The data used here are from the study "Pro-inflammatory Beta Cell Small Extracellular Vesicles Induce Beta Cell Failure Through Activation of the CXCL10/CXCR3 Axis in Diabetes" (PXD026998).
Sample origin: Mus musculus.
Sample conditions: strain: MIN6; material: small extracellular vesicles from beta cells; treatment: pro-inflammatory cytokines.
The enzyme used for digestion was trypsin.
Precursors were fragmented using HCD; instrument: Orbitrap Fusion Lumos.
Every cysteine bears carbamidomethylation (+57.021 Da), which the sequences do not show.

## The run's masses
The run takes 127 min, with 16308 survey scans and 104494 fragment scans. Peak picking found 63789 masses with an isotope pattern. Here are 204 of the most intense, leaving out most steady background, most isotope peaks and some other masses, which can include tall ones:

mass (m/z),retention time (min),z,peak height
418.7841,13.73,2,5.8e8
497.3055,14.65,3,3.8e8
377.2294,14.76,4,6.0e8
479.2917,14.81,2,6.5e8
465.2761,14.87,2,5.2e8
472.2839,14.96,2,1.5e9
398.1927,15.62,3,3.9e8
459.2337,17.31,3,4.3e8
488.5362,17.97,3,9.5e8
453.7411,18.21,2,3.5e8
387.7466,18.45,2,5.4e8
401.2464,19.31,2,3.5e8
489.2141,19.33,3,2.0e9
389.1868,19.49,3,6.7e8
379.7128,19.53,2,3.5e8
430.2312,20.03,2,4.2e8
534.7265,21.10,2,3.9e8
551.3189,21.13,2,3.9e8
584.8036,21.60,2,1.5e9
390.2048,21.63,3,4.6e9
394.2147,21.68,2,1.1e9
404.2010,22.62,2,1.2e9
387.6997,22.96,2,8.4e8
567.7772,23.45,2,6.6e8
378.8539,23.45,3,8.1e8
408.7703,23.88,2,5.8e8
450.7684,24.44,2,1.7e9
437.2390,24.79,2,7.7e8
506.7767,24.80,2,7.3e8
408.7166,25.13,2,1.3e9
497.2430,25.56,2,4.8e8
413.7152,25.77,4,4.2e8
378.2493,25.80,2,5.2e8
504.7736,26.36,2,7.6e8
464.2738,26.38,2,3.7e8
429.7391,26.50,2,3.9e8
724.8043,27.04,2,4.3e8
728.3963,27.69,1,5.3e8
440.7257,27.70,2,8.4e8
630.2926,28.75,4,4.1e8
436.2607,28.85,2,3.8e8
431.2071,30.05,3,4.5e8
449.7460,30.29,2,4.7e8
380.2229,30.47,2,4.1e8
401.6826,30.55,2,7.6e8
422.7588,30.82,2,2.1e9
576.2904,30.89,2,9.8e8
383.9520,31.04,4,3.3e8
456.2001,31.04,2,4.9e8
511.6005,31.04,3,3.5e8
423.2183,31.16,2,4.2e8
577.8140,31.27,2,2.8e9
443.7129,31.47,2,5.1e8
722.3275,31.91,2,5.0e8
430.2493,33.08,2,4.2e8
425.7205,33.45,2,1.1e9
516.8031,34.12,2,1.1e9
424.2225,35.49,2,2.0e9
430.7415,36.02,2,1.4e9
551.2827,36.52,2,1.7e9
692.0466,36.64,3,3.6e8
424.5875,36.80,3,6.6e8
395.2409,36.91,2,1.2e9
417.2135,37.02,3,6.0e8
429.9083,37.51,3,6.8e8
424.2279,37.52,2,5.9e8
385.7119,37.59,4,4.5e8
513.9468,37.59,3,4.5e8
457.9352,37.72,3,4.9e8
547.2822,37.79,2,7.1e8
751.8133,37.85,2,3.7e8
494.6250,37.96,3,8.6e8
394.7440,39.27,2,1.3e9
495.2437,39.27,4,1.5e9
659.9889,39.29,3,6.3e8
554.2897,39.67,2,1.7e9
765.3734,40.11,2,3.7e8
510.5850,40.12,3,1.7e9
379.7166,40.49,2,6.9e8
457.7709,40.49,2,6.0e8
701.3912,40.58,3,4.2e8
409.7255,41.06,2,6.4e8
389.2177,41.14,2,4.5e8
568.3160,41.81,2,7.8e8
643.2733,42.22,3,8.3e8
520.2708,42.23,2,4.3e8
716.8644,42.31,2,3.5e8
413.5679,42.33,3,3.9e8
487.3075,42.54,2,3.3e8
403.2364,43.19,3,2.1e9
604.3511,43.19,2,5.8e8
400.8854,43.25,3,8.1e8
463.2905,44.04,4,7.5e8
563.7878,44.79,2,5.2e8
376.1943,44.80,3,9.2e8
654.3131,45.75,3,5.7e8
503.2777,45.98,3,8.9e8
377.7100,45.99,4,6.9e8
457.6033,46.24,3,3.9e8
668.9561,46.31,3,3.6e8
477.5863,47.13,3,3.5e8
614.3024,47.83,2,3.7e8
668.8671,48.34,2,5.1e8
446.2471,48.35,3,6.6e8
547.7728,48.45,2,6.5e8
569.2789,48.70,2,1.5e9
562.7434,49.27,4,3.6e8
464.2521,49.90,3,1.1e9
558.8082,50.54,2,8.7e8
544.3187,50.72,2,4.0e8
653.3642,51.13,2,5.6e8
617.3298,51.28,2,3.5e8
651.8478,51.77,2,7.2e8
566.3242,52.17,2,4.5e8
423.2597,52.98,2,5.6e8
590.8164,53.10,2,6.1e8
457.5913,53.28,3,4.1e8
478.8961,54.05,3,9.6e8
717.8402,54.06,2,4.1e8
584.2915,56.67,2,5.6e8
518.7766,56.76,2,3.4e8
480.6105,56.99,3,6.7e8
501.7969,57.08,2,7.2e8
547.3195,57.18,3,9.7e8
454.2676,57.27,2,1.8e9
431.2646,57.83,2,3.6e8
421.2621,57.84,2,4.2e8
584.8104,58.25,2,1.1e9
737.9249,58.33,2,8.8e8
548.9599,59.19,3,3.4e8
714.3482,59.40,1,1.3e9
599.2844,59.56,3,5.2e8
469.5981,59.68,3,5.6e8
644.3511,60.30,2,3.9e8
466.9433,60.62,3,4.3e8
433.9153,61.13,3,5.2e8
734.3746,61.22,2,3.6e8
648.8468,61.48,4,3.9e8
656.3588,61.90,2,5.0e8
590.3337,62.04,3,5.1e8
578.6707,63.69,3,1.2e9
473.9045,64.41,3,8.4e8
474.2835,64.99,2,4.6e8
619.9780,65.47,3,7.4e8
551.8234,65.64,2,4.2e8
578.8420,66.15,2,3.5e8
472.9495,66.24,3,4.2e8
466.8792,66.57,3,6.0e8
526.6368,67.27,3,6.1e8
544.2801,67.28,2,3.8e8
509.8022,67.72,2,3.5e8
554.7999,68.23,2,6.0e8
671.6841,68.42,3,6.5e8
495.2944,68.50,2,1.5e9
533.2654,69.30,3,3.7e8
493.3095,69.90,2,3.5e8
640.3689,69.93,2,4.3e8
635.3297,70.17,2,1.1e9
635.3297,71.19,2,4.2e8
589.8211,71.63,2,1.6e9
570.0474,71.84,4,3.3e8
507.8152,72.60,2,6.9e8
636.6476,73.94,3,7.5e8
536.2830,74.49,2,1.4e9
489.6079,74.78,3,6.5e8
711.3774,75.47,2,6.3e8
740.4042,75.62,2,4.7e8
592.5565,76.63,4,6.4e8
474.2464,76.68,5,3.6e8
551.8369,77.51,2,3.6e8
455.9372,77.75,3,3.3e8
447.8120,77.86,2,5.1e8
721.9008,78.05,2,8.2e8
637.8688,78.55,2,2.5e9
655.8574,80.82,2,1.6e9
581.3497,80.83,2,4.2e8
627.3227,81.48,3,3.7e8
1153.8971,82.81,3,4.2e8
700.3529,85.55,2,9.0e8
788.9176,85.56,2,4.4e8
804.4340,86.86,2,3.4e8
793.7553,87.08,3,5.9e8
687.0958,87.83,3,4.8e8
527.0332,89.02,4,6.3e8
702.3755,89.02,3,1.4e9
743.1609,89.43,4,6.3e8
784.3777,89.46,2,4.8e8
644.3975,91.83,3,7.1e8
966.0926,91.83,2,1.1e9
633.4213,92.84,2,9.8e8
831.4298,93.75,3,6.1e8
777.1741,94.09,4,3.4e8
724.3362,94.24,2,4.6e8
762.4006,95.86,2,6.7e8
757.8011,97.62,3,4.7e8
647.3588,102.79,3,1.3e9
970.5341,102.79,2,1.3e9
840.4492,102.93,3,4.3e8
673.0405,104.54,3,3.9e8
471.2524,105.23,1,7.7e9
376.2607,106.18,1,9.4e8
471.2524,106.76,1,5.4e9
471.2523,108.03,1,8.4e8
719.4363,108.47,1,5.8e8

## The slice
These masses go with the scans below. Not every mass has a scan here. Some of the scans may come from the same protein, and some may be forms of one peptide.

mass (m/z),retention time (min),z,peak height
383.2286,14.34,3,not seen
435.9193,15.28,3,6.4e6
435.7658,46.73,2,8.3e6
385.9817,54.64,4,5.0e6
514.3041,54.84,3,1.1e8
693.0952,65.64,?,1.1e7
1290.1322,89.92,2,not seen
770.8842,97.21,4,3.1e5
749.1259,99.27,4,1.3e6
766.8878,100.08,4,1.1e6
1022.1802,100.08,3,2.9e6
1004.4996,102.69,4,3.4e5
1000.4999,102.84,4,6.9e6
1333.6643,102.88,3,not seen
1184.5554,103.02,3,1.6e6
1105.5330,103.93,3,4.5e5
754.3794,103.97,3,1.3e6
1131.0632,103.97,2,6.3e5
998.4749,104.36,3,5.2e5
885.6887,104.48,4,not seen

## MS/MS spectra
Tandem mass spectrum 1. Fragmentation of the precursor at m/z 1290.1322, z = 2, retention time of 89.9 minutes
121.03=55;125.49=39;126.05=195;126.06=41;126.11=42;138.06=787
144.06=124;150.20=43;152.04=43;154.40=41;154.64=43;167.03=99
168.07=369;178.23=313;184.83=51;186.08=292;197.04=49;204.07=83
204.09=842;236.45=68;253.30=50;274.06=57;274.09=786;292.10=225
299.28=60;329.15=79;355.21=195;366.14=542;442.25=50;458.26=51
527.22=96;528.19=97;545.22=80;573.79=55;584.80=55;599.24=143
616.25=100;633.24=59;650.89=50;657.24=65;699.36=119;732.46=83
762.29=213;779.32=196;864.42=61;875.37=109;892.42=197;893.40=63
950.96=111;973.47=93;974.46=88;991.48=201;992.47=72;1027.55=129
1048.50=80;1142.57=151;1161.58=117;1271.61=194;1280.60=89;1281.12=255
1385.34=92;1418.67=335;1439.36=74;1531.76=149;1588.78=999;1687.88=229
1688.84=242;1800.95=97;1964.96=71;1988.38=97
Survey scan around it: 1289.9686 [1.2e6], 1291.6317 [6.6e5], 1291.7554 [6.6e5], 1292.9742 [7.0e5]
Candidates:
#1 QEASEAYLVGLFEDTNLCAIHAK | firm
From: Histone H3.2 (H3c2, P84228) (or a close relative)
Annotation: 355.21 = y3 +HAK, 699.36 = y6 +CAI, 1027.55 = y9 +TNL, 1142.57 = y10 +D, 1271.61 = y11 +E, 1418.67 = y12 +F, 1531.76 = y13 +L, 1588.78 = y14 +G, 1687.88 = y15 +V, 1800.95 = y16 +L, 329.15 = b3 +QEA, 545.22 = b5 +SE, 616.25 = b6 +A, 779.32 = b7 +Y, 892.42 = b8 +L, 991.48 = b9 +V, 1048.50 = b10 +G, 1161.58 = b11 +L, 527.22 = b5-H2O, 528.19 = b5-NH3, 599.24 = b6-NH3, 762.29 = b7-NH3, 875.37 = b8-NH3, 973.47 = b9-H2O, 974.46 = b9-NH3, 1281.12 = p-H2O++

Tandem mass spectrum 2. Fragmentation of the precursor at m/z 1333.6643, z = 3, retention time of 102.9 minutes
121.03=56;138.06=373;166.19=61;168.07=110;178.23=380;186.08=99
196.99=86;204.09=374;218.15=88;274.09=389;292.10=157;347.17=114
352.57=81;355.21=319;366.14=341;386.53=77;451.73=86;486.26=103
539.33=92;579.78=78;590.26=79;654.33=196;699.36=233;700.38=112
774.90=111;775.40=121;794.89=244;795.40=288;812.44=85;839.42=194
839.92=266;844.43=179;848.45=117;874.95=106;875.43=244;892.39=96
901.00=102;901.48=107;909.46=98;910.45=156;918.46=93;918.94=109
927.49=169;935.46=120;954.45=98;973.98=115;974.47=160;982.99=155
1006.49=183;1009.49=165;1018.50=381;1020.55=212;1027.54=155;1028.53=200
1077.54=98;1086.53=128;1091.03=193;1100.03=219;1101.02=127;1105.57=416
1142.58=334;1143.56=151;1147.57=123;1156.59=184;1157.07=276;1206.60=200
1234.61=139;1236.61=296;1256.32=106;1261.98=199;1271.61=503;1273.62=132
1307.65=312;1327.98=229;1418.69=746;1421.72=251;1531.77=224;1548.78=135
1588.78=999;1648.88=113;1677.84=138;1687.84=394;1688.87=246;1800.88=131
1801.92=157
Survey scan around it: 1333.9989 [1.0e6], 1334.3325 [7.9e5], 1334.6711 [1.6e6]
Compared with scan 1, the neutral mass is about 1419.72 Da heavier. The peaks in common include that scan's y6, y9, y10, y11, y12, y13, y14 and y15.
Candidates:
#1 TDLRFQSSAVMALQEASEAYLVGLFEDTNLCAIHAK | firm
From: Histone H3.2 (H3c2, P84228)
Annotation: 218.15 = y2 +AK, 355.21 = y3 +H, 539.33 = y5 +AI, 699.36 = y6 +C, 812.44 = y7 +L, 1027.54 = y9 +TN, 1142.58 = y10 +D, 1271.61 = y11 +E, 1418.69 = y12 +F, 1531.77 = y13 +L, 1588.78 = y14 +G, 794.89 = y14++, 1687.84 = y15 +V, 844.43 = y15++, 486.26 = b4, 935.46 = b8, 1006.49 = b9 +A, 1105.57 = b10 +V, 1236.61 = b11 +M, 1307.65 = b12 +A, 654.33 = b12++, 1548.78 = b14 +LQ, 774.90 = b14++, 1677.84 = b15 +E, 839.42 = b15++, 874.95 = b16++ +A, 918.46 = b17++ +S, 982.99 = b18++ +E, 1018.50 = b19++ +A, 1100.03 = b20++ +Y, 1234.61 = b23++ +LVG, 909.46 = y8-NH3, 973.98 = b18-H2O++, 974.47 = b18-NH3++, 1009.49 = b19-H2O++, 1091.03 = b20-H2O++, 1147.57 = b21-H2O++, 1327.98 = p-NH3+++, 775.40 = b14++ isotope, 795.40 = y14++ isotope, 839.92 = b15++ isotope

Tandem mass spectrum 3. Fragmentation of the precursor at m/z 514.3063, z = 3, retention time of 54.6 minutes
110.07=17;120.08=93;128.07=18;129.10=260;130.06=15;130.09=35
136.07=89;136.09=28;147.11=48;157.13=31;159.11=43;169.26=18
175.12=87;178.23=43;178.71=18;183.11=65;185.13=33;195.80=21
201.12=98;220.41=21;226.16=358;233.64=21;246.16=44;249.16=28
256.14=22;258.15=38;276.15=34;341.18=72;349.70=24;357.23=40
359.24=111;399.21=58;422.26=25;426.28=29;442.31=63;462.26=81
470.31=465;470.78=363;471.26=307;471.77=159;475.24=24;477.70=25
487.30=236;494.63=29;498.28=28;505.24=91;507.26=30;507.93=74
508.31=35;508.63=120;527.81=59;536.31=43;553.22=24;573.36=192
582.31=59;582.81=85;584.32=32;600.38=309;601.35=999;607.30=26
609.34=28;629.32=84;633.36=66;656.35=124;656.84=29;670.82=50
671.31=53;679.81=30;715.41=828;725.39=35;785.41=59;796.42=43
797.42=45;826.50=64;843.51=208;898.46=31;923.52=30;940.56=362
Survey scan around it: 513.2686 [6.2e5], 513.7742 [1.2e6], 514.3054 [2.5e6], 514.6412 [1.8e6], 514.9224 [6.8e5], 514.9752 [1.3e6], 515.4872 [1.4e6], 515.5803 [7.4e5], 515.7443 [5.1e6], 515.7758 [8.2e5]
Candidates:
#1 RVTIMPKDIQLAR | firm
From: Histone H3.2 (H3c2, P84228) (or a close relative)
Annotation: 175.12 = y1 +R, 246.16 = y2 +A, 359.24 = y3 +L, 487.30 = y4 +Q, 600.38 = y5 +I, 715.41 = y6 +D, 843.51 = y7 +K, 422.26 = y7++, 940.56 = y8 +P, 470.78 = y8++, 536.31 = y9++ +M, 357.23 = b3 +RVT, 470.31 = b4 +I, 601.35 = b5 +M, 349.70 = b6++ +P, 826.50 = b7 +K, 471.26 = b8++ +D, 527.81 = b9++ +I, 120.08 = b2-NH3++, 584.32 = b5-NH3, 923.52 = b8-H2O, 462.26 = b8-H2O++, 442.31 = a4, 573.36 = a5, 508.31 = p-H2O+++, 508.63 = p-NH3+++, 157.13 = internal LA-CO, 183.11 = internal VT-H2O, 185.13 = internal LA, 201.12 = internal VT, 226.16 = internal PK, 341.18 = internal PKD

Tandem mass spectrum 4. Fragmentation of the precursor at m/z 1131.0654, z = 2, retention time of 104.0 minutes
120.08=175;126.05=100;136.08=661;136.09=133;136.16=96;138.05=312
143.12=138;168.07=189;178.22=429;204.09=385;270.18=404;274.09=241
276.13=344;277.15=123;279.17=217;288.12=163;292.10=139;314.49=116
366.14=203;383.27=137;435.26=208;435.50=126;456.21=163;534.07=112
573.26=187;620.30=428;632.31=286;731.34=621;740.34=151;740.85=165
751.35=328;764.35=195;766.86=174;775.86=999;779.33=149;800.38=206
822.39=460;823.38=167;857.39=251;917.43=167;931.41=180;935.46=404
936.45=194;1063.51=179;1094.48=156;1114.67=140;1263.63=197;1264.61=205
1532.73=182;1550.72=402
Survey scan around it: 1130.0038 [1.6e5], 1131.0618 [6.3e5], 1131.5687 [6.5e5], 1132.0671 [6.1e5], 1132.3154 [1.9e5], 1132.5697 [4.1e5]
Candidates:
#1 FQSSAVMALQEASEAYLVGLF | firm
From: Histone H3.2 (H3c2, P84228)
Annotation: 279.17 = y2 +LF, 435.26 = y4 +VG, 276.13 = b2 +FQ, 620.30 = b6, 751.35 = b7 +M, 822.39 = b8 +A, 935.46 = b9 +L, 1063.51 = b10 +Q, 1550.72 = b15, 270.18 = internal LVG, 288.12 = internal EAS, 383.27 = internal LVGL, 120.08 = Imm-F, 136.08 = Imm-Y

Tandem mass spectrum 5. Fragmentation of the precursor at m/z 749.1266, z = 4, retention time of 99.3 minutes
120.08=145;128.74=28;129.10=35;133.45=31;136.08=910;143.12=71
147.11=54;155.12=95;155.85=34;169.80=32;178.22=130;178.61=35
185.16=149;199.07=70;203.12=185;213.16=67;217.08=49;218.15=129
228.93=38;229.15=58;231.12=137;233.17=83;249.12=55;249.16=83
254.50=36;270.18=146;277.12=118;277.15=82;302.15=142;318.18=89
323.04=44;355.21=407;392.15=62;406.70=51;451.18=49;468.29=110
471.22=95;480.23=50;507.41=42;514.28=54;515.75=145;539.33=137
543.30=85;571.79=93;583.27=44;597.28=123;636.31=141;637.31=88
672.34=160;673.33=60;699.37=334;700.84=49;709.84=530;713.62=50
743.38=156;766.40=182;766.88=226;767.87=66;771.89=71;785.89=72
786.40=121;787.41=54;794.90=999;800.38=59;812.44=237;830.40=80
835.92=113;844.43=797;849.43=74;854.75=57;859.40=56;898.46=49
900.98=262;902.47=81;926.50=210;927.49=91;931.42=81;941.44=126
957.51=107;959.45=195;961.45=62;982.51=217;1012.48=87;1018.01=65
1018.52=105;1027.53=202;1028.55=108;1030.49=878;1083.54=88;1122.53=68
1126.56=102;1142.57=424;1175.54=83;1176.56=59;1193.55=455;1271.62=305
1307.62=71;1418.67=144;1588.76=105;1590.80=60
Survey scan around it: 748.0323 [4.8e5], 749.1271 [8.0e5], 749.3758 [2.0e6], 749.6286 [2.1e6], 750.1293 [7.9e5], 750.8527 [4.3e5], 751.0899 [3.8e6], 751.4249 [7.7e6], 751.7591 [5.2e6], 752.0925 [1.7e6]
Against scan 1, the neutral mass is about 414.23 Da heavier. Shared peaks include that scan's y3, y6, y9, y10, y11, y12 and y14. Moved by the same mass: that scan's b3 to 743.38 (b7 here), b5 to 959.45 (b9 here), b6 to 1030.49 (b10 here), b7 to 1193.55 (b11 here).
Candidates:
#1 VMALQEASEAYLVGLFEDTNLCAIHAK | firm
From: Histone H3.2 (H3c2, P84228)
Annotation: 147.11 = y1 +K, 218.15 = y2 +A, 355.21 = y3 +H, 468.29 = y4 +I, 539.33 = y5 +A, 699.37 = y6 +C, 812.44 = y7 +L, 926.50 = y8 +N, 1027.53 = y9 +T, 1142.57 = y10 +D, 571.79 = y10++, 1271.62 = y11 +E, 636.31 = y11++, 1418.67 = y12 +F, 709.84 = y12++, 766.40 = y13++ +L, 1588.76 = y14 +G, 794.90 = y14++, 844.43 = y15++ +V, 900.98 = y16++ +L, 982.51 = y17++ +Y, 1018.01 = y18++ +A, 231.12 = b2 +VM, 302.15 = b3 +A, 543.30 = b5 +LQ, 672.34 = b6 +E, 743.38 = b7 +A, 830.40 = b8 +S, 959.45 = b9 +E, 1030.49 = b10 +A, 1193.55 = b11 +Y, 129.10 = y1-H2O, 700.84 = y12-H2O++, 785.89 = y14-H2O++, 835.92 = y15-NH3++, 941.44 = b9-H2O, 1012.48 = b10-H2O, 1175.54 = b11-H2O, 203.12 = a2, 185.16 = internal LV-CO, 199.07 = internal SE-H2O, 213.16 = internal LV, 217.08 = internal SE, 249.12 = internal FE-CO, 249.16 = internal YL-CO, 270.18 = internal LVG, 277.12 = internal FE, 277.15 = internal YL, 318.18 = internal GLF, 392.15 = internal FED, 451.18 = internal SEAY, 120.08 = Imm-F, 136.08 = Imm-Y, 786.40 = y14-H2O++ isotope, 1018.52 = y18++ isotope

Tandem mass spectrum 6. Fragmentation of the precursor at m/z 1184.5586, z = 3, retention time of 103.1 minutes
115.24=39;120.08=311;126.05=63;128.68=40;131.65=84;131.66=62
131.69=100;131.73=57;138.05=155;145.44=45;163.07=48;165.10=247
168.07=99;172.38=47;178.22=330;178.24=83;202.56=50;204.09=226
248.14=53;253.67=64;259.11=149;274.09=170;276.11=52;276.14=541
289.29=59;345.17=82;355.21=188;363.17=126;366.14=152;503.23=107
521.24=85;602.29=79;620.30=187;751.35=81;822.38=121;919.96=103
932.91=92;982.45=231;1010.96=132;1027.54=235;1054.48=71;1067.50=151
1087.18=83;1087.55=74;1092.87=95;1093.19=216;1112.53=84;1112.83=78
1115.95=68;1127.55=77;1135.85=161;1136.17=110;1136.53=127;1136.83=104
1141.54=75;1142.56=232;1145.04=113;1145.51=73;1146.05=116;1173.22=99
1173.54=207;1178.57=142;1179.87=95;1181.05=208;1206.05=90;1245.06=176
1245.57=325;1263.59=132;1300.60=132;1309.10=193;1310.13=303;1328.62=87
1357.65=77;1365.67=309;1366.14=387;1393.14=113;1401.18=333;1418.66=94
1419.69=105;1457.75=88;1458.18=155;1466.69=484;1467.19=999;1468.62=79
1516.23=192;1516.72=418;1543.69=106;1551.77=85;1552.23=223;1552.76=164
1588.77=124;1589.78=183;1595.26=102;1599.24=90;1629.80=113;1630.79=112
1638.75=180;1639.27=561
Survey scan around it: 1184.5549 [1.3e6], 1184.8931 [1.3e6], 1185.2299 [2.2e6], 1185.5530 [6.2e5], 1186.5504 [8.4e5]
Candidates:
#1 FQSSAVMALQEASEAYLVGLFEDTNLCAIHAK with a calcium ion in place of two protons (+37.947 Da) (unlocalised) | tentative
From: Histone H3.2 (H3c2, P84228), if the peptide is right
Annotation: 355.21 = y3 +HAK, 1027.54 = y9, 1142.56 = y10 +D, 1418.66 = y12 +FE, 1588.77 = y14 +GL, 1145.04 = y20++, 1245.06 = y22++ +EA, 1309.10 = y23++ +Q, 1365.67 = y24++ +L, 1401.18 = y25++ +A, 1466.69 = y26++ +M, 1516.23 = y27++ +V, 1595.26 = y29++ +SA, 1638.75 = y30++ +S, 276.14 = b2 +FQ, 363.17 = b3 +S, 521.24 = b5 +SA, 620.30 = b6 +V, 751.35 = b7 +M, 822.38 = b8 +A, 1263.59 = b12, 1136.53 = y20-NH3++, 1300.60 = y23-NH3++, 1458.18 = y26-NH3++, 259.11 = b2-NH3, 503.23 = b5-H2O, 602.29 = b6-H2O, 1245.57 = b12-H2O, 248.14 = a2, 1178.57 = p-H2O+++, 120.08 = Imm-F, 1467.19 = y26++ isotope, 1516.72 = y27++ isotope, 1589.78 = y14 isotope

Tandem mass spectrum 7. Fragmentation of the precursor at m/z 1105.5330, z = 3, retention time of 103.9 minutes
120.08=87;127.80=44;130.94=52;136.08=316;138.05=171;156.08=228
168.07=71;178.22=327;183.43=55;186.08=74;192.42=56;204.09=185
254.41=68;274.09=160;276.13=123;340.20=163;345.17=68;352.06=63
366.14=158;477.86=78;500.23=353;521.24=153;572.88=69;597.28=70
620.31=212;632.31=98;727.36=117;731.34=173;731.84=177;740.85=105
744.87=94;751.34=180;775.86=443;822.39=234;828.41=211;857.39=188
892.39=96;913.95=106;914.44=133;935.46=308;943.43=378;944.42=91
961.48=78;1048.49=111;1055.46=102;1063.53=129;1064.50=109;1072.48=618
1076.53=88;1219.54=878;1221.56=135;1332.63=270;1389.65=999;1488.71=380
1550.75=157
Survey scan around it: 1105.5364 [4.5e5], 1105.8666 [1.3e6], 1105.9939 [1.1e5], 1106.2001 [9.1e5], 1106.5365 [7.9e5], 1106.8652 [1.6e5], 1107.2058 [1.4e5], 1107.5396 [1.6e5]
Against scan 4, the neutral mass is about 1053.46 Da heavier. The peaks in common include scan 4's b2, b6, b7, b8, b9 and b10. Shifted by that mass: that scan's y2 to 1332.63 (y11 here), y4 to 1488.71 (y13 here).
Candidates:
#1 FQSSAVMALQEASEAYLVGLFEDTNLCAIH | firm
From: Histone H3.2 (H3c2, P84228)
Annotation: 156.08 = y1 +H, 340.20 = y3 +AI, 500.23 = y4 +C, 727.36 = y6 +NL, 828.41 = y7 +T, 943.43 = y8 +D, 1072.48 = y9 +E, 1219.54 = y10 +F, 1332.63 = y11 +L, 1389.65 = y12 +G, 1488.71 = y13 +V, 276.13 = b2 +FQ, 521.24 = b5 +SSA, 620.31 = b6 +V, 751.34 = b7 +M, 822.39 = b8 +A, 935.46 = b9 +L, 1063.53 = b10 +Q, 120.08 = Imm-F, 136.08 = Imm-Y

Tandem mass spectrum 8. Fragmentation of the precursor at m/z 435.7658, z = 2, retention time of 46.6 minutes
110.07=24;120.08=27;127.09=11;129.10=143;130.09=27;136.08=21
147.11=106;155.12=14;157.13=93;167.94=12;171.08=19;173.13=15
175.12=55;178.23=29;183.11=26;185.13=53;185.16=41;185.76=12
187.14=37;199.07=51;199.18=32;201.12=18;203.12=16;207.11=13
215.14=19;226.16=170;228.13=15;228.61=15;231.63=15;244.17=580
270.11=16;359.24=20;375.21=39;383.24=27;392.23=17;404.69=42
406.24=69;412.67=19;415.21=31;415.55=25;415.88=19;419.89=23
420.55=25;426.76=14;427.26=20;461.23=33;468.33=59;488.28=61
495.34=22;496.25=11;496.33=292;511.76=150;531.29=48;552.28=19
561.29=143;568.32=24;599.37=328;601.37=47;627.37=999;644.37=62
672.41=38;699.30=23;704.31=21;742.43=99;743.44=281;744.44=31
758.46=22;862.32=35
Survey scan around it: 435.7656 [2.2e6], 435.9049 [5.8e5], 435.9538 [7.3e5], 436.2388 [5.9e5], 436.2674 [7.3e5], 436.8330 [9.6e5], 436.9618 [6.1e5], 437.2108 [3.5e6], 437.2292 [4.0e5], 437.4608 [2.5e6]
Candidates:
#1 [+26.0157]-RVTIMPK | fair
From: Histone H3.2 (H3c2, P84228) (or a close relative), if the peptide is right
Annotation: 147.11 = y1 +K, 244.17 = y2 +P, 375.21 = y3 +M, 383.24 = b3 +[+26.0157]-RVT, 496.33 = b4 +I, 627.37 = b5 +M, 129.10 = y1-H2O, 130.09 = y1-NH3, 226.16 = y2-H2O, 468.33 = a4, 599.37 = a5, 427.26 = p-NH3++, 173.13 = internal VT-CO, 187.14 = internal TI-CO, 201.12 = internal VT, 215.14 = internal TI

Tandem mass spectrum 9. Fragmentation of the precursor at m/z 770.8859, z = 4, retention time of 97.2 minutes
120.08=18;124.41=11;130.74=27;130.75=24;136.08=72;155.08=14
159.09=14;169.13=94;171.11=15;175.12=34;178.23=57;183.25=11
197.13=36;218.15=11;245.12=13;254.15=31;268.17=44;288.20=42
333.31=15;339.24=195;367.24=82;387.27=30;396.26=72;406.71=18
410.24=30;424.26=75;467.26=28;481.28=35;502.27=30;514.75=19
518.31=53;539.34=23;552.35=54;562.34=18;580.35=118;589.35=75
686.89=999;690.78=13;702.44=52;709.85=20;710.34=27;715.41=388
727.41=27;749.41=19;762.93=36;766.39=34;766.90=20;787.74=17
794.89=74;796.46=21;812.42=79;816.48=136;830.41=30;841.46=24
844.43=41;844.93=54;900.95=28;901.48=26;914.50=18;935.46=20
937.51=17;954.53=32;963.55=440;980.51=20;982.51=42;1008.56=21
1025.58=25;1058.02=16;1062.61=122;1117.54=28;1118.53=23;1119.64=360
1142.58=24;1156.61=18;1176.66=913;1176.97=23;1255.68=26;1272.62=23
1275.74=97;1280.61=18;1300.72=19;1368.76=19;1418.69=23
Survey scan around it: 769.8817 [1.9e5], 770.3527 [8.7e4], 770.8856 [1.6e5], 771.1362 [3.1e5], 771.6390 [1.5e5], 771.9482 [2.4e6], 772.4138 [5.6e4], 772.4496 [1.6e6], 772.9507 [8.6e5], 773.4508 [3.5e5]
Against scan 5, the neutral mass is about 87.04 Da heavier. The peaks in common include that scan's y5, y10, y12, y12++, y13++, y14++, y15++ and y17++. Shifted by that mass: scan 5's b7 to 830.41 (b8 here).
Candidates:
#1 AVM[+15.9949]ALQEASEAYLVGLFEDTNLCAIHAK | good
From: Histone H3.2 (H3c2, P84228)
Annotation: 218.15 = y2 +AK, 539.34 = y5 +AIH, 1142.58 = y10, 1418.69 = y12 +FE, 709.85 = y12++, 766.39 = y13++ +L, 794.89 = y14++ +G, 844.43 = y15++ +V, 900.95 = y16++ +L, 982.51 = y17++ +Y, 171.11 = b2 +AV, 502.27 = b5 +M[+15.9949]AL, 830.41 = b8 +QEA, 1117.54 = y20-NH3++, 254.15 = b3-CH4SO, 120.08 = Imm-F, 136.08 = Imm-Y, 844.93 = y15++ isotope

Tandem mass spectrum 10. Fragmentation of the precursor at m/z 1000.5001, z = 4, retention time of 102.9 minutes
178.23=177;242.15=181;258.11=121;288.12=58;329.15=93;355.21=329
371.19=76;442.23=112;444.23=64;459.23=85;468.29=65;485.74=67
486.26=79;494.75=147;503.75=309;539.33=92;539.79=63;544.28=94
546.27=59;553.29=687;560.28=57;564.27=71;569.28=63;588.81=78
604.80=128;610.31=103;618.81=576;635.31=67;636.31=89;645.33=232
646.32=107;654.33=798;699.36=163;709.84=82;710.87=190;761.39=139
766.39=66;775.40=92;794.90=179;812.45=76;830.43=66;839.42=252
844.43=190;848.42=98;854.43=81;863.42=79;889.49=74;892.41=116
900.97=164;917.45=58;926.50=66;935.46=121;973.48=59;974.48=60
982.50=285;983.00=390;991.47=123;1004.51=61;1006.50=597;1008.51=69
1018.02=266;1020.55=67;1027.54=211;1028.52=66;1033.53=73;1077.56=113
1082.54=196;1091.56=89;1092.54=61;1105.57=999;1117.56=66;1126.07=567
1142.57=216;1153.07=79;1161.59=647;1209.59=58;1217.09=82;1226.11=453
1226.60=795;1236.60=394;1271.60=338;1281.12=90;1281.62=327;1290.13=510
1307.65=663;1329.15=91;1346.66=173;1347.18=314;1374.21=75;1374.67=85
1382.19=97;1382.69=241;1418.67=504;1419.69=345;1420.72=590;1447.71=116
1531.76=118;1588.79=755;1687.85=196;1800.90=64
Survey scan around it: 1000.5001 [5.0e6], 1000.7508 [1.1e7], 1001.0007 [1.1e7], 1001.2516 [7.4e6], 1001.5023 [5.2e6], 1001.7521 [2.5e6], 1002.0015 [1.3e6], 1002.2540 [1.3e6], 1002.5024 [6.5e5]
Same neutral mass as scan 2, at another charge and at about the same time. Shared peaks include scan 2's y10, y11, y12, y13, y14, y14++, y15 and y15++.
Candidates:
#1 TDLRFQSSAVMALQEASEAYLVGLFEDTNLCAIHAK | firm
From: Histone H3.2 (H3c2, P84228)
Annotation: 355.21 = y3 +HAK, 468.29 = y4 +I, 539.33 = y5 +A, 699.36 = y6 +C, 812.45 = y7 +L, 926.50 = y8 +N, 1027.54 = y9 +T, 1142.57 = y10 +D, 1271.60 = y11 +E, 636.31 = y11++, 1418.67 = y12 +F, 709.84 = y12++, 1531.76 = y13 +L, 766.39 = y13++, 1588.79 = y14 +G, 794.90 = y14++, 1687.85 = y15 +V, 844.43 = y15++, 900.97 = y16++ +L, 982.50 = y17++ +Y, 1018.02 = y18++ +A, 1082.54 = y19++ +E, 1126.07 = y20++ +S, 1161.59 = y21++ +A, 1226.11 = y22++ +E, 1290.13 = y23++ +Q, 1346.66 = y24++ +L, 1382.19 = y25++ +A, 1447.71 = y26++ +M, 486.26 = b4, 761.39 = b6 +FQ, 848.42 = b7 +S, 935.46 = b8 +S, 1006.50 = b9 +A, 503.75 = b9++, 1105.57 = b10 +V, 553.29 = b10++, 1236.60 = b11 +M, 618.81 = b11++, 1307.65 = b12 +A, 654.33 = b12++, 1420.72 = b13 +L, 710.87 = b13++, 839.42 = b15++ +QE, 1117.56 = y20-NH3++, 1153.07 = y21-NH3++, 1217.09 = y22-H2O++, 1281.12 = y23-H2O++, 1281.62 = y23-NH3++, 830.43 = b7-H2O, 917.45 = b8-H2O, 459.23 = b8-H2O++, 494.75 = b9-H2O++, 544.28 = b10-H2O++, 645.33 = b12-H2O++, 974.48 = b18-NH3++, 242.15 = internal LQ, 258.11 = internal QE, 288.12 = internal EAS, 329.15 = internal QEA, 371.19 = internal LQE, 442.23 = internal ALQE, 983.00 = y17++ isotope, 1382.69 = y25++ isotope

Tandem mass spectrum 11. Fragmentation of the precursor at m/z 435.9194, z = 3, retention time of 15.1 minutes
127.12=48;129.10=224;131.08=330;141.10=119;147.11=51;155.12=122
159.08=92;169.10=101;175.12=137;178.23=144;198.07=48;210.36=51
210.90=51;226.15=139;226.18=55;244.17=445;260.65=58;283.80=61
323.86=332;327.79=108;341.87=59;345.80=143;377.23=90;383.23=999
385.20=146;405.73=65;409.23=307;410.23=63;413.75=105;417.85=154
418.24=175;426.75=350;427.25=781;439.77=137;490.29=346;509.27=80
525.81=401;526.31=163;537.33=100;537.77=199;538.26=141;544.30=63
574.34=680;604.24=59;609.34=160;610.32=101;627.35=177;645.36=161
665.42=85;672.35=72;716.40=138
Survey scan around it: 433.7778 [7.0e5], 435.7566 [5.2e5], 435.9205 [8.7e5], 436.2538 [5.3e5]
Candidates:
#1 SAPATGGVKKPHR | firm
From: Histone H3.2 (H3c2, P84228) (or a close relative)
Annotation: 175.12 = y1 +R, 409.23 = y3 +PH, 537.33 = y4 +K, 665.42 = y5 +K, 439.77 = y8++ +GGV, 490.29 = y9++ +T, 525.81 = y10++ +A, 574.34 = y11++ +P, 383.23 = y11+++, 159.08 = b2 +SA, 260.65 = y4-NH3++, 131.08 = a2

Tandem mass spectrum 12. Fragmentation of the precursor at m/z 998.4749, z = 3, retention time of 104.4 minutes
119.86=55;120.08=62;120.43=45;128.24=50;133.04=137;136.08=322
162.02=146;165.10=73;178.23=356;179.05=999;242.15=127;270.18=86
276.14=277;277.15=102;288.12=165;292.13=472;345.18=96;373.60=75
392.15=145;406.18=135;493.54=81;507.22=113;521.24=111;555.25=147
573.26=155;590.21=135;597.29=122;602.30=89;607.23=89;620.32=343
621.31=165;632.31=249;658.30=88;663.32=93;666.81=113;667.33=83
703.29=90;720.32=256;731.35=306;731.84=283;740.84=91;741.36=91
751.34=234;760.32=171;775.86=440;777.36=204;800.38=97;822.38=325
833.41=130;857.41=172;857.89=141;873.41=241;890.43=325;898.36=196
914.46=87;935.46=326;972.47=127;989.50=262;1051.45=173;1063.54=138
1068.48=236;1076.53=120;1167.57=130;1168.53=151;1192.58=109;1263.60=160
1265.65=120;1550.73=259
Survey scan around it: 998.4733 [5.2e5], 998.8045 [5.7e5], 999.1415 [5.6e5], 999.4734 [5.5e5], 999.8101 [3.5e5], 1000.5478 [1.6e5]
Relative to scan 7, this peptide measures about 321.17 Da lighter. The peaks in common include that scan's b2, b5, b6, b7, b8, b9 and b10. Moved by the same mass: that scan's y4 to 179.05 (y1 here), y7 to 507.22 (y4 here), y10 to 898.36 (y7 here), y12 to 1068.48 (y9 here).
Candidates:
#1 FQSSAVMALQEASEAYLVGLFEDTNLC | firm
From: Histone H3.2 (H3c2, P84228)
Annotation: 179.05 = y1 +C, 292.13 = y2 +L, 406.18 = y3 +N, 507.22 = y4 +T, 898.36 = y7 +FED, 1068.48 = y9 +GL, 276.14 = b2 +FQ, 521.24 = b5 +SSA, 620.32 = b6 +V, 751.34 = b7 +M, 822.38 = b8 +A, 935.46 = b9 +L, 1063.54 = b10 +Q, 1192.58 = b11 +E, 1263.60 = b12 +A, 1550.73 = b15 +SEA, 1051.45 = y9-NH3, 602.30 = b6-H2O, 242.15 = internal LQ, 270.18 = internal LVG, 277.15 = internal YL, 288.12 = internal EAS, 345.18 = internal SSAV, 392.15 = internal FED, 120.08 = Imm-F, 133.04 = Imm-C(cam), 136.08 = Imm-Y

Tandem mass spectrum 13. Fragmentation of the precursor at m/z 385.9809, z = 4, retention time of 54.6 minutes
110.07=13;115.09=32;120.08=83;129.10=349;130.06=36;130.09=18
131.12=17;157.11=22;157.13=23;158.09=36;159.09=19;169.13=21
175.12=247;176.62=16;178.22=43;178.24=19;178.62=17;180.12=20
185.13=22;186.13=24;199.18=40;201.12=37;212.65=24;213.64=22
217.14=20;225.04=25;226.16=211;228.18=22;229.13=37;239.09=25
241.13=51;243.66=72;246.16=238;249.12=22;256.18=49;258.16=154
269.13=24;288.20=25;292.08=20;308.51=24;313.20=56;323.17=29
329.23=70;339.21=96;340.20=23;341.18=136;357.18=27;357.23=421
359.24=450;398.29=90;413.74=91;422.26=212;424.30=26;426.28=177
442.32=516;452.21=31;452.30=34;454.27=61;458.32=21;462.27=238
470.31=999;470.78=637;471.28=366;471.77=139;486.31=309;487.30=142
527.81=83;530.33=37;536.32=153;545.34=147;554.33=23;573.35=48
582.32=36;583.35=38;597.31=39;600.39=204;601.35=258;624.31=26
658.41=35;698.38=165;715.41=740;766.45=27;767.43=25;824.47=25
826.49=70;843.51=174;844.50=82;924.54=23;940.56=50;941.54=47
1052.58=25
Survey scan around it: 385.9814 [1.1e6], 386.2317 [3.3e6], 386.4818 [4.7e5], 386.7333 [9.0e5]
The same neutral mass as scan 3, in a different charge state and at about the same time. Shared peaks include that scan's y3, y4, y5, y6, y7, y7++, y8 and y8++.
Candidates:
#1 RVTIMPKDIQLAR | firm
From: Histone H3.2 (H3c2, P84228) (or a close relative)
Annotation: 175.12 = y1 +R, 246.16 = y2 +A, 359.24 = y3 +L, 180.12 = y3++, 487.30 = y4 +Q, 600.39 = y5 +I, 715.41 = y6 +D, 843.51 = y7 +K, 422.26 = y7++, 940.56 = y8 +P, 470.78 = y8++, 462.27 = y12+++, 256.18 = b2 +RV, 357.23 = b3 +T, 470.31 = b4 +I, 601.35 = b5 +M, 826.49 = b7 +PK, 413.74 = b7++, 941.54 = b8 +D, 527.81 = b9++ +I, 157.11 = y1-H2O, 158.09 = y1-NH3, 229.13 = y2-NH3, 698.38 = y6-NH3, 339.21 = b3-H2O, 340.20 = b3-NH3, 452.30 = b4-H2O, 583.35 = b5-H2O, 228.18 = a2, 329.23 = a3, 442.32 = a4, 573.35 = a5, 157.13 = internal LA-CO, 185.13 = internal LA, 201.12 = internal VT, 226.16 = internal PK, 341.18 = internal PKD, 454.27 = internal PKDI, 582.32 = internal PKDIQ

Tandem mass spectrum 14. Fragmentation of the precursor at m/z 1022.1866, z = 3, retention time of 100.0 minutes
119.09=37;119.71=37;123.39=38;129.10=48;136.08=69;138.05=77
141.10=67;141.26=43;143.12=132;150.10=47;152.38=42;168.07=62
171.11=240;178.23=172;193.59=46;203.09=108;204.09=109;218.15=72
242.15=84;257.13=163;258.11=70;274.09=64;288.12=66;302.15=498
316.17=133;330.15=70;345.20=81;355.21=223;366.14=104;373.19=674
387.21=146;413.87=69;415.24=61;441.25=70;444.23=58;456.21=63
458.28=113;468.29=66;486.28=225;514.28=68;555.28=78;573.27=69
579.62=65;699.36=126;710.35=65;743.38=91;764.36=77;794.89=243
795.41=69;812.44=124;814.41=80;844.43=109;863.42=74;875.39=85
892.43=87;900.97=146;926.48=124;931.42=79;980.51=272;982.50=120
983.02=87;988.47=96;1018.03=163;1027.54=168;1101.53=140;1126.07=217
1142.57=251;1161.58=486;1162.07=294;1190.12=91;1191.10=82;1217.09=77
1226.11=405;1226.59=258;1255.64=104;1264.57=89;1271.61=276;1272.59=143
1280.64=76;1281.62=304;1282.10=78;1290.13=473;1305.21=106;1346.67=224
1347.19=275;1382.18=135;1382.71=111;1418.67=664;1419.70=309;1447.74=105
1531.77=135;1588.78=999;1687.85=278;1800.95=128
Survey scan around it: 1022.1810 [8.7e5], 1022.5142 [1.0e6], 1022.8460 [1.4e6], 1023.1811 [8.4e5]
Against scan 9, this peptide measures about 15.98 Da lighter. Shared peaks include scan 9's b2, y2, y10, y12, y14++, y15++, y16++ and y17++.
Candidates:
#1 AVMALQEASEAYLVGLFEDTNLCAIHAK | good
From: Histone H3.2 (H3c2, P84228)
Annotation: 218.15 = y2 +AK, 355.21 = y3 +H, 468.29 = y4 +I, 699.36 = y6 +CA, 812.44 = y7 +L, 926.48 = y8 +N, 1027.54 = y9 +T, 514.28 = y9++, 1142.57 = y10 +D, 1271.61 = y11 +E, 1418.67 = y12 +F, 1531.77 = y13 +L, 1588.78 = y14 +G, 794.89 = y14++, 1687.85 = y15 +V, 844.43 = y15++, 1800.95 = y16 +L, 900.97 = y16++, 982.50 = y17++ +Y, 1018.03 = y18++ +A, 1126.07 = y20++ +SE, 1161.58 = y21++ +A, 1226.11 = y22++ +E, 1290.13 = y23++ +Q, 1346.67 = y24++ +L, 1382.18 = y25++ +A, 1447.74 = y26++ +M, 171.11 = b2 +AV, 302.15 = b3 +M, 373.19 = b4 +A, 486.28 = b5 +L, 743.38 = b7 +QE, 814.41 = b8 +A, 1101.53 = b11 +SEA, 1264.57 = b12 +Y, 129.10 = y1-H2O, 795.41 = y7-NH3, 1217.09 = y22-H2O++, 1281.62 = y23-NH3++, 143.12 = a2, 345.20 = a4, 458.28 = a5, 203.09 = internal MA, 242.15 = internal LQ, 258.11 = internal QE, 316.17 = internal MAL, 415.24 = internal VMAL, 444.23 = internal MALQ, 136.08 = Imm-Y

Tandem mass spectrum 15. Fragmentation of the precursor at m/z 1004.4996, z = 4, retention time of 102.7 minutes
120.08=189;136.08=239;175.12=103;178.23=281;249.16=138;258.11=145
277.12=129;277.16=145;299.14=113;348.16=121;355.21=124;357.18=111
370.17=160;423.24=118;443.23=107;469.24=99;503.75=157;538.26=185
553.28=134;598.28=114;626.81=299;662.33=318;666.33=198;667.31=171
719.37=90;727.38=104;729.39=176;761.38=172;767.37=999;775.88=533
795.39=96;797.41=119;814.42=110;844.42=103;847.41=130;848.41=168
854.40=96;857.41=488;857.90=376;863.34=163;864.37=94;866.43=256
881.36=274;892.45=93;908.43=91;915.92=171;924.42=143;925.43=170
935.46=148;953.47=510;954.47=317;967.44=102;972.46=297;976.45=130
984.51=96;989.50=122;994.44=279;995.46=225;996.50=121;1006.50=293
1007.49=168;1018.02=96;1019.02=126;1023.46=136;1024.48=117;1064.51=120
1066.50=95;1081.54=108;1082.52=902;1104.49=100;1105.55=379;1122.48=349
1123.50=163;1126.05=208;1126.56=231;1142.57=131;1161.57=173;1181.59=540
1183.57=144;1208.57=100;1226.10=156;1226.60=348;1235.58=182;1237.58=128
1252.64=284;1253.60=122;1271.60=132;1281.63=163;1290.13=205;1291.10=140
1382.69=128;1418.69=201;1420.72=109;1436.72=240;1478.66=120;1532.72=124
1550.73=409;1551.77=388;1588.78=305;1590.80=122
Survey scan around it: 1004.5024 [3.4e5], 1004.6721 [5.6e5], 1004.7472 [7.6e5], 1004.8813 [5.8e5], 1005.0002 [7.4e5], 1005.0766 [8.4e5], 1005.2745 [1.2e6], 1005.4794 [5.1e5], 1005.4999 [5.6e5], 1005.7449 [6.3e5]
Against scan 10, the neutral mass is about 16.00 Da heavier. The peaks in common include scan 10's y12, y14, y15++, y18++, y20++, y21++, y22++ and y23++. Shifted by that mass, divided by the ion's charge: that scan's b11++ to 626.81, b12++ to 662.33, b13 to 1436.72, b15++ to 847.41.
Candidates:
#1 TDLRFQSSAVM[+15.9949]ALQEASEAYLVGLFEDTNLCAIHAK | good
From: Histone H3.2 (H3c2, P84228)
Annotation: 355.21 = y3 +HAK, 1142.57 = y10, 1271.60 = y11 +E, 1418.69 = y12 +F, 1588.78 = y14 +GL, 844.42 = y15++ +V, 1018.02 = y18++ +AYL, 1126.05 = y20++ +SE, 1161.57 = y21++ +A, 1226.10 = y22++ +E, 1290.13 = y23++ +Q, 848.41 = b7, 935.46 = b8 +S, 1006.50 = b9 +A, 503.75 = b9++, 1105.55 = b10 +V, 553.28 = b10++, 626.81 = b11++ +M[+15.9949], 662.33 = b12++ +A, 1436.72 = b13 +L, 847.41 = b15++ +QE, 1253.60 = y11-H2O, 892.45 = y16-NH3++, 1281.63 = y23-NH3++, 469.24 = b4-NH3, 1235.58 = b11-NH3, 120.08 = Imm-F, 136.08 = Imm-Y, 1226.60 = y22++ isotope

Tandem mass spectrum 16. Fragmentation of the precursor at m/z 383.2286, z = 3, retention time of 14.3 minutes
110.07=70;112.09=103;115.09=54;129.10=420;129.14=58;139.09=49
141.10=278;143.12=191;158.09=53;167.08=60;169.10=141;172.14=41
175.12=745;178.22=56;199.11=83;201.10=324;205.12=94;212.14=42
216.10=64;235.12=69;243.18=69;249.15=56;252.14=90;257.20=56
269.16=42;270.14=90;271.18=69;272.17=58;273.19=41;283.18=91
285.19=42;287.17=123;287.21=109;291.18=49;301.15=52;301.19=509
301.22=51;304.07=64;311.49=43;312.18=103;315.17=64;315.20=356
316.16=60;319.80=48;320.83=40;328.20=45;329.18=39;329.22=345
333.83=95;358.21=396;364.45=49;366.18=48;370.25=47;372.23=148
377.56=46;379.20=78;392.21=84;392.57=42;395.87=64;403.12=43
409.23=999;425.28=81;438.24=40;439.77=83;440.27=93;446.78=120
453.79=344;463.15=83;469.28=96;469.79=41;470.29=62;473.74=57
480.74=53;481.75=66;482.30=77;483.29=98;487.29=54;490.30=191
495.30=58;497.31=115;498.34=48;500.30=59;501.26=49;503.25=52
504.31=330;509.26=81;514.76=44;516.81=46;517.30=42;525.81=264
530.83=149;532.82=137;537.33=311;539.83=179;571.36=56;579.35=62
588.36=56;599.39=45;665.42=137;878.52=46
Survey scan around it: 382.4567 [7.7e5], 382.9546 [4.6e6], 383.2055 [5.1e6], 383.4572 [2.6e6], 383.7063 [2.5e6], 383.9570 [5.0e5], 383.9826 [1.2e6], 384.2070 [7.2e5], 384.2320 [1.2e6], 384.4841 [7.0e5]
Relative to scan 11, the neutral mass is about 158.07 Da lighter. Recurring here: that scan's y1, y3, y4, y5, y8++, y9++ and y10++.
Candidates:
#1 PATGGVKKPHR | firm
From: Histone H3.2 (H3c2, P84228) (or a close relative)
Annotation: 175.12 = y1 +R, 312.18 = y2 +H, 409.23 = y3 +P, 205.12 = y3++, 537.33 = y4 +K, 665.42 = y5 +K, 439.77 = y8++ +GGV, 490.30 = y9++ +T, 525.81 = y10++ +A, 169.10 = b2 +PA, 270.14 = b3 +T, 487.29 = b10++, 158.09 = y1-NH3, 392.21 = y3-NH3, 516.81 = y10-H2O++, 517.30 = y10-NH3++, 252.14 = b3-H2O, 366.18 = b5-H2O, 141.10 = a2, 216.10 = internal TGG, 285.19 = internal GVK, 315.17 = internal TGGV, 110.07 = Imm-H, 112.09 = Imm-R-NH3, 440.27 = y8++ isotope

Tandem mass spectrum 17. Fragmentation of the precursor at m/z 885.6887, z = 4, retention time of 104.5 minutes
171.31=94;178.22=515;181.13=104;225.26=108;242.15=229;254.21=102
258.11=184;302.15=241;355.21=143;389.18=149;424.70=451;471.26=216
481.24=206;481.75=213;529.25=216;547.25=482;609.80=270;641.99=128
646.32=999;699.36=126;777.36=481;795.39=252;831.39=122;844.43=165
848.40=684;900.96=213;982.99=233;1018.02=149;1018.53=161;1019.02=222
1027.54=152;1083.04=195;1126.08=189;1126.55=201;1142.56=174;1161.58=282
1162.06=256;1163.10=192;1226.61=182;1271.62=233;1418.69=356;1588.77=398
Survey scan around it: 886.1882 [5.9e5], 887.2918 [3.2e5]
Against scan 2, this peptide measures about 459.25 Da lighter. The peaks in common include that scan's y3, y6, y9, y10, y11, y12, y14 and y15++. Shifted by that mass: that scan's b9 to 547.25 (b5 here), b10 to 646.32 (b6 here), b11 to 777.36 (b7 here), b12 to 848.40 (b8 here).
Candidates:
#1 [+26.0157]-FQSSAVMALQEASEAYLVGLFEDTNLCAIHAK | good
From: Histone H3.2 (H3c2, P84228)
Annotation: 355.21 = y3 +HAK, 699.36 = y6 +CAI, 1027.54 = y9 +TNL, 1142.56 = y10 +D, 1271.62 = y11 +E, 1418.69 = y12 +F, 1588.77 = y14 +GL, 844.43 = y15++ +V, 900.96 = y16++ +L, 1018.02 = y18++ +AY, 1126.08 = y20++ +SE, 1161.58 = y21++ +A, 302.15 = b2 +[+26.0157]-FQ, 389.18 = b3 +S, 547.25 = b5 +SA, 646.32 = b6 +V, 777.36 = b7 +M, 848.40 = b8 +A, 529.25 = b5-H2O, 242.15 = internal LQ, 258.11 = internal QE

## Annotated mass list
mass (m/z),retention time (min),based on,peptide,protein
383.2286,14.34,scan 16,PATGGVKKPHR,H3c2 (or a close relative)
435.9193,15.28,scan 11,SAPATGGVKKPHR,H3c2 (or a close relative)
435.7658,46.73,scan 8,[+26.0157]-RVTIMPK (uncertain),"H3c2 (or a close relative), if the peptide is right"
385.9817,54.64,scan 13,RVTIMPKDIQLAR,H3c2 (or a close relative)
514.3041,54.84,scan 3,RVTIMPKDIQLAR,H3c2 (or a close relative)
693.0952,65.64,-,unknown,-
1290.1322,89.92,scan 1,QEASEAYLVGLFEDTNLCAIHAK,H3c2 (or a close relative)
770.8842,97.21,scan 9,AVM[+15.9949]ALQEASEAYLVGLFEDTNLCAIHAK,H3c2
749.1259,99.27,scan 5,VMALQEASEAYLVGLFEDTNLCAIHAK,H3c2
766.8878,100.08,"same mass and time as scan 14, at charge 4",AVMALQEASEAYLVGLFEDTNLCAIHAK,H3c2
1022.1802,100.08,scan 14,AVMALQEASEAYLVGLFEDTNLCAIHAK,H3c2
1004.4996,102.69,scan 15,TDLRFQSSAVM[+15.9949]ALQEASEAYLVGLFEDTNLCAIHAK,H3c2
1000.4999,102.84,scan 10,TDLRFQSSAVMALQEASEAYLVGLFEDTNLCAIHAK,H3c2
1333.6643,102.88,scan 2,TDLRFQSSAVMALQEASEAYLVGLFEDTNLCAIHAK,H3c2
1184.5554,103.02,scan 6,"FQSSAVMALQEASEAYLVGLFEDTNLCAIHAK plus a calcium ion in place of two protons (+37.947 Da), site not determined (only a guess)","H3c2, if the peptide is right"
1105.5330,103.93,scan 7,FQSSAVMALQEASEAYLVGLFEDTNLCAIH,H3c2
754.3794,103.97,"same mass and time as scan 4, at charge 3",FQSSAVMALQEASEAYLVGLF,H3c2
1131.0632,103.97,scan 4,FQSSAVMALQEASEAYLVGLF,H3c2
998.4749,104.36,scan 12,FQSSAVMALQEASEAYLVGLFEDTNLC,H3c2
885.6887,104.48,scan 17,[+26.0157]-FQSSAVMALQEASEAYLVGLFEDTNLCAIHAK,H3c2

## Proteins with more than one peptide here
- Scans 1, 2, 3, 4, 5, 7, 9, 10, 11, 12, 13, 14, 15, 16 and 17: 11 peptides of Histone H3.2 (H3c2, P84228). These scans cover residues 29-41 and 81-129 of its 136 residues. 4 of the peptides could also come from a close relative. Scans 6 and 8 may belong here too.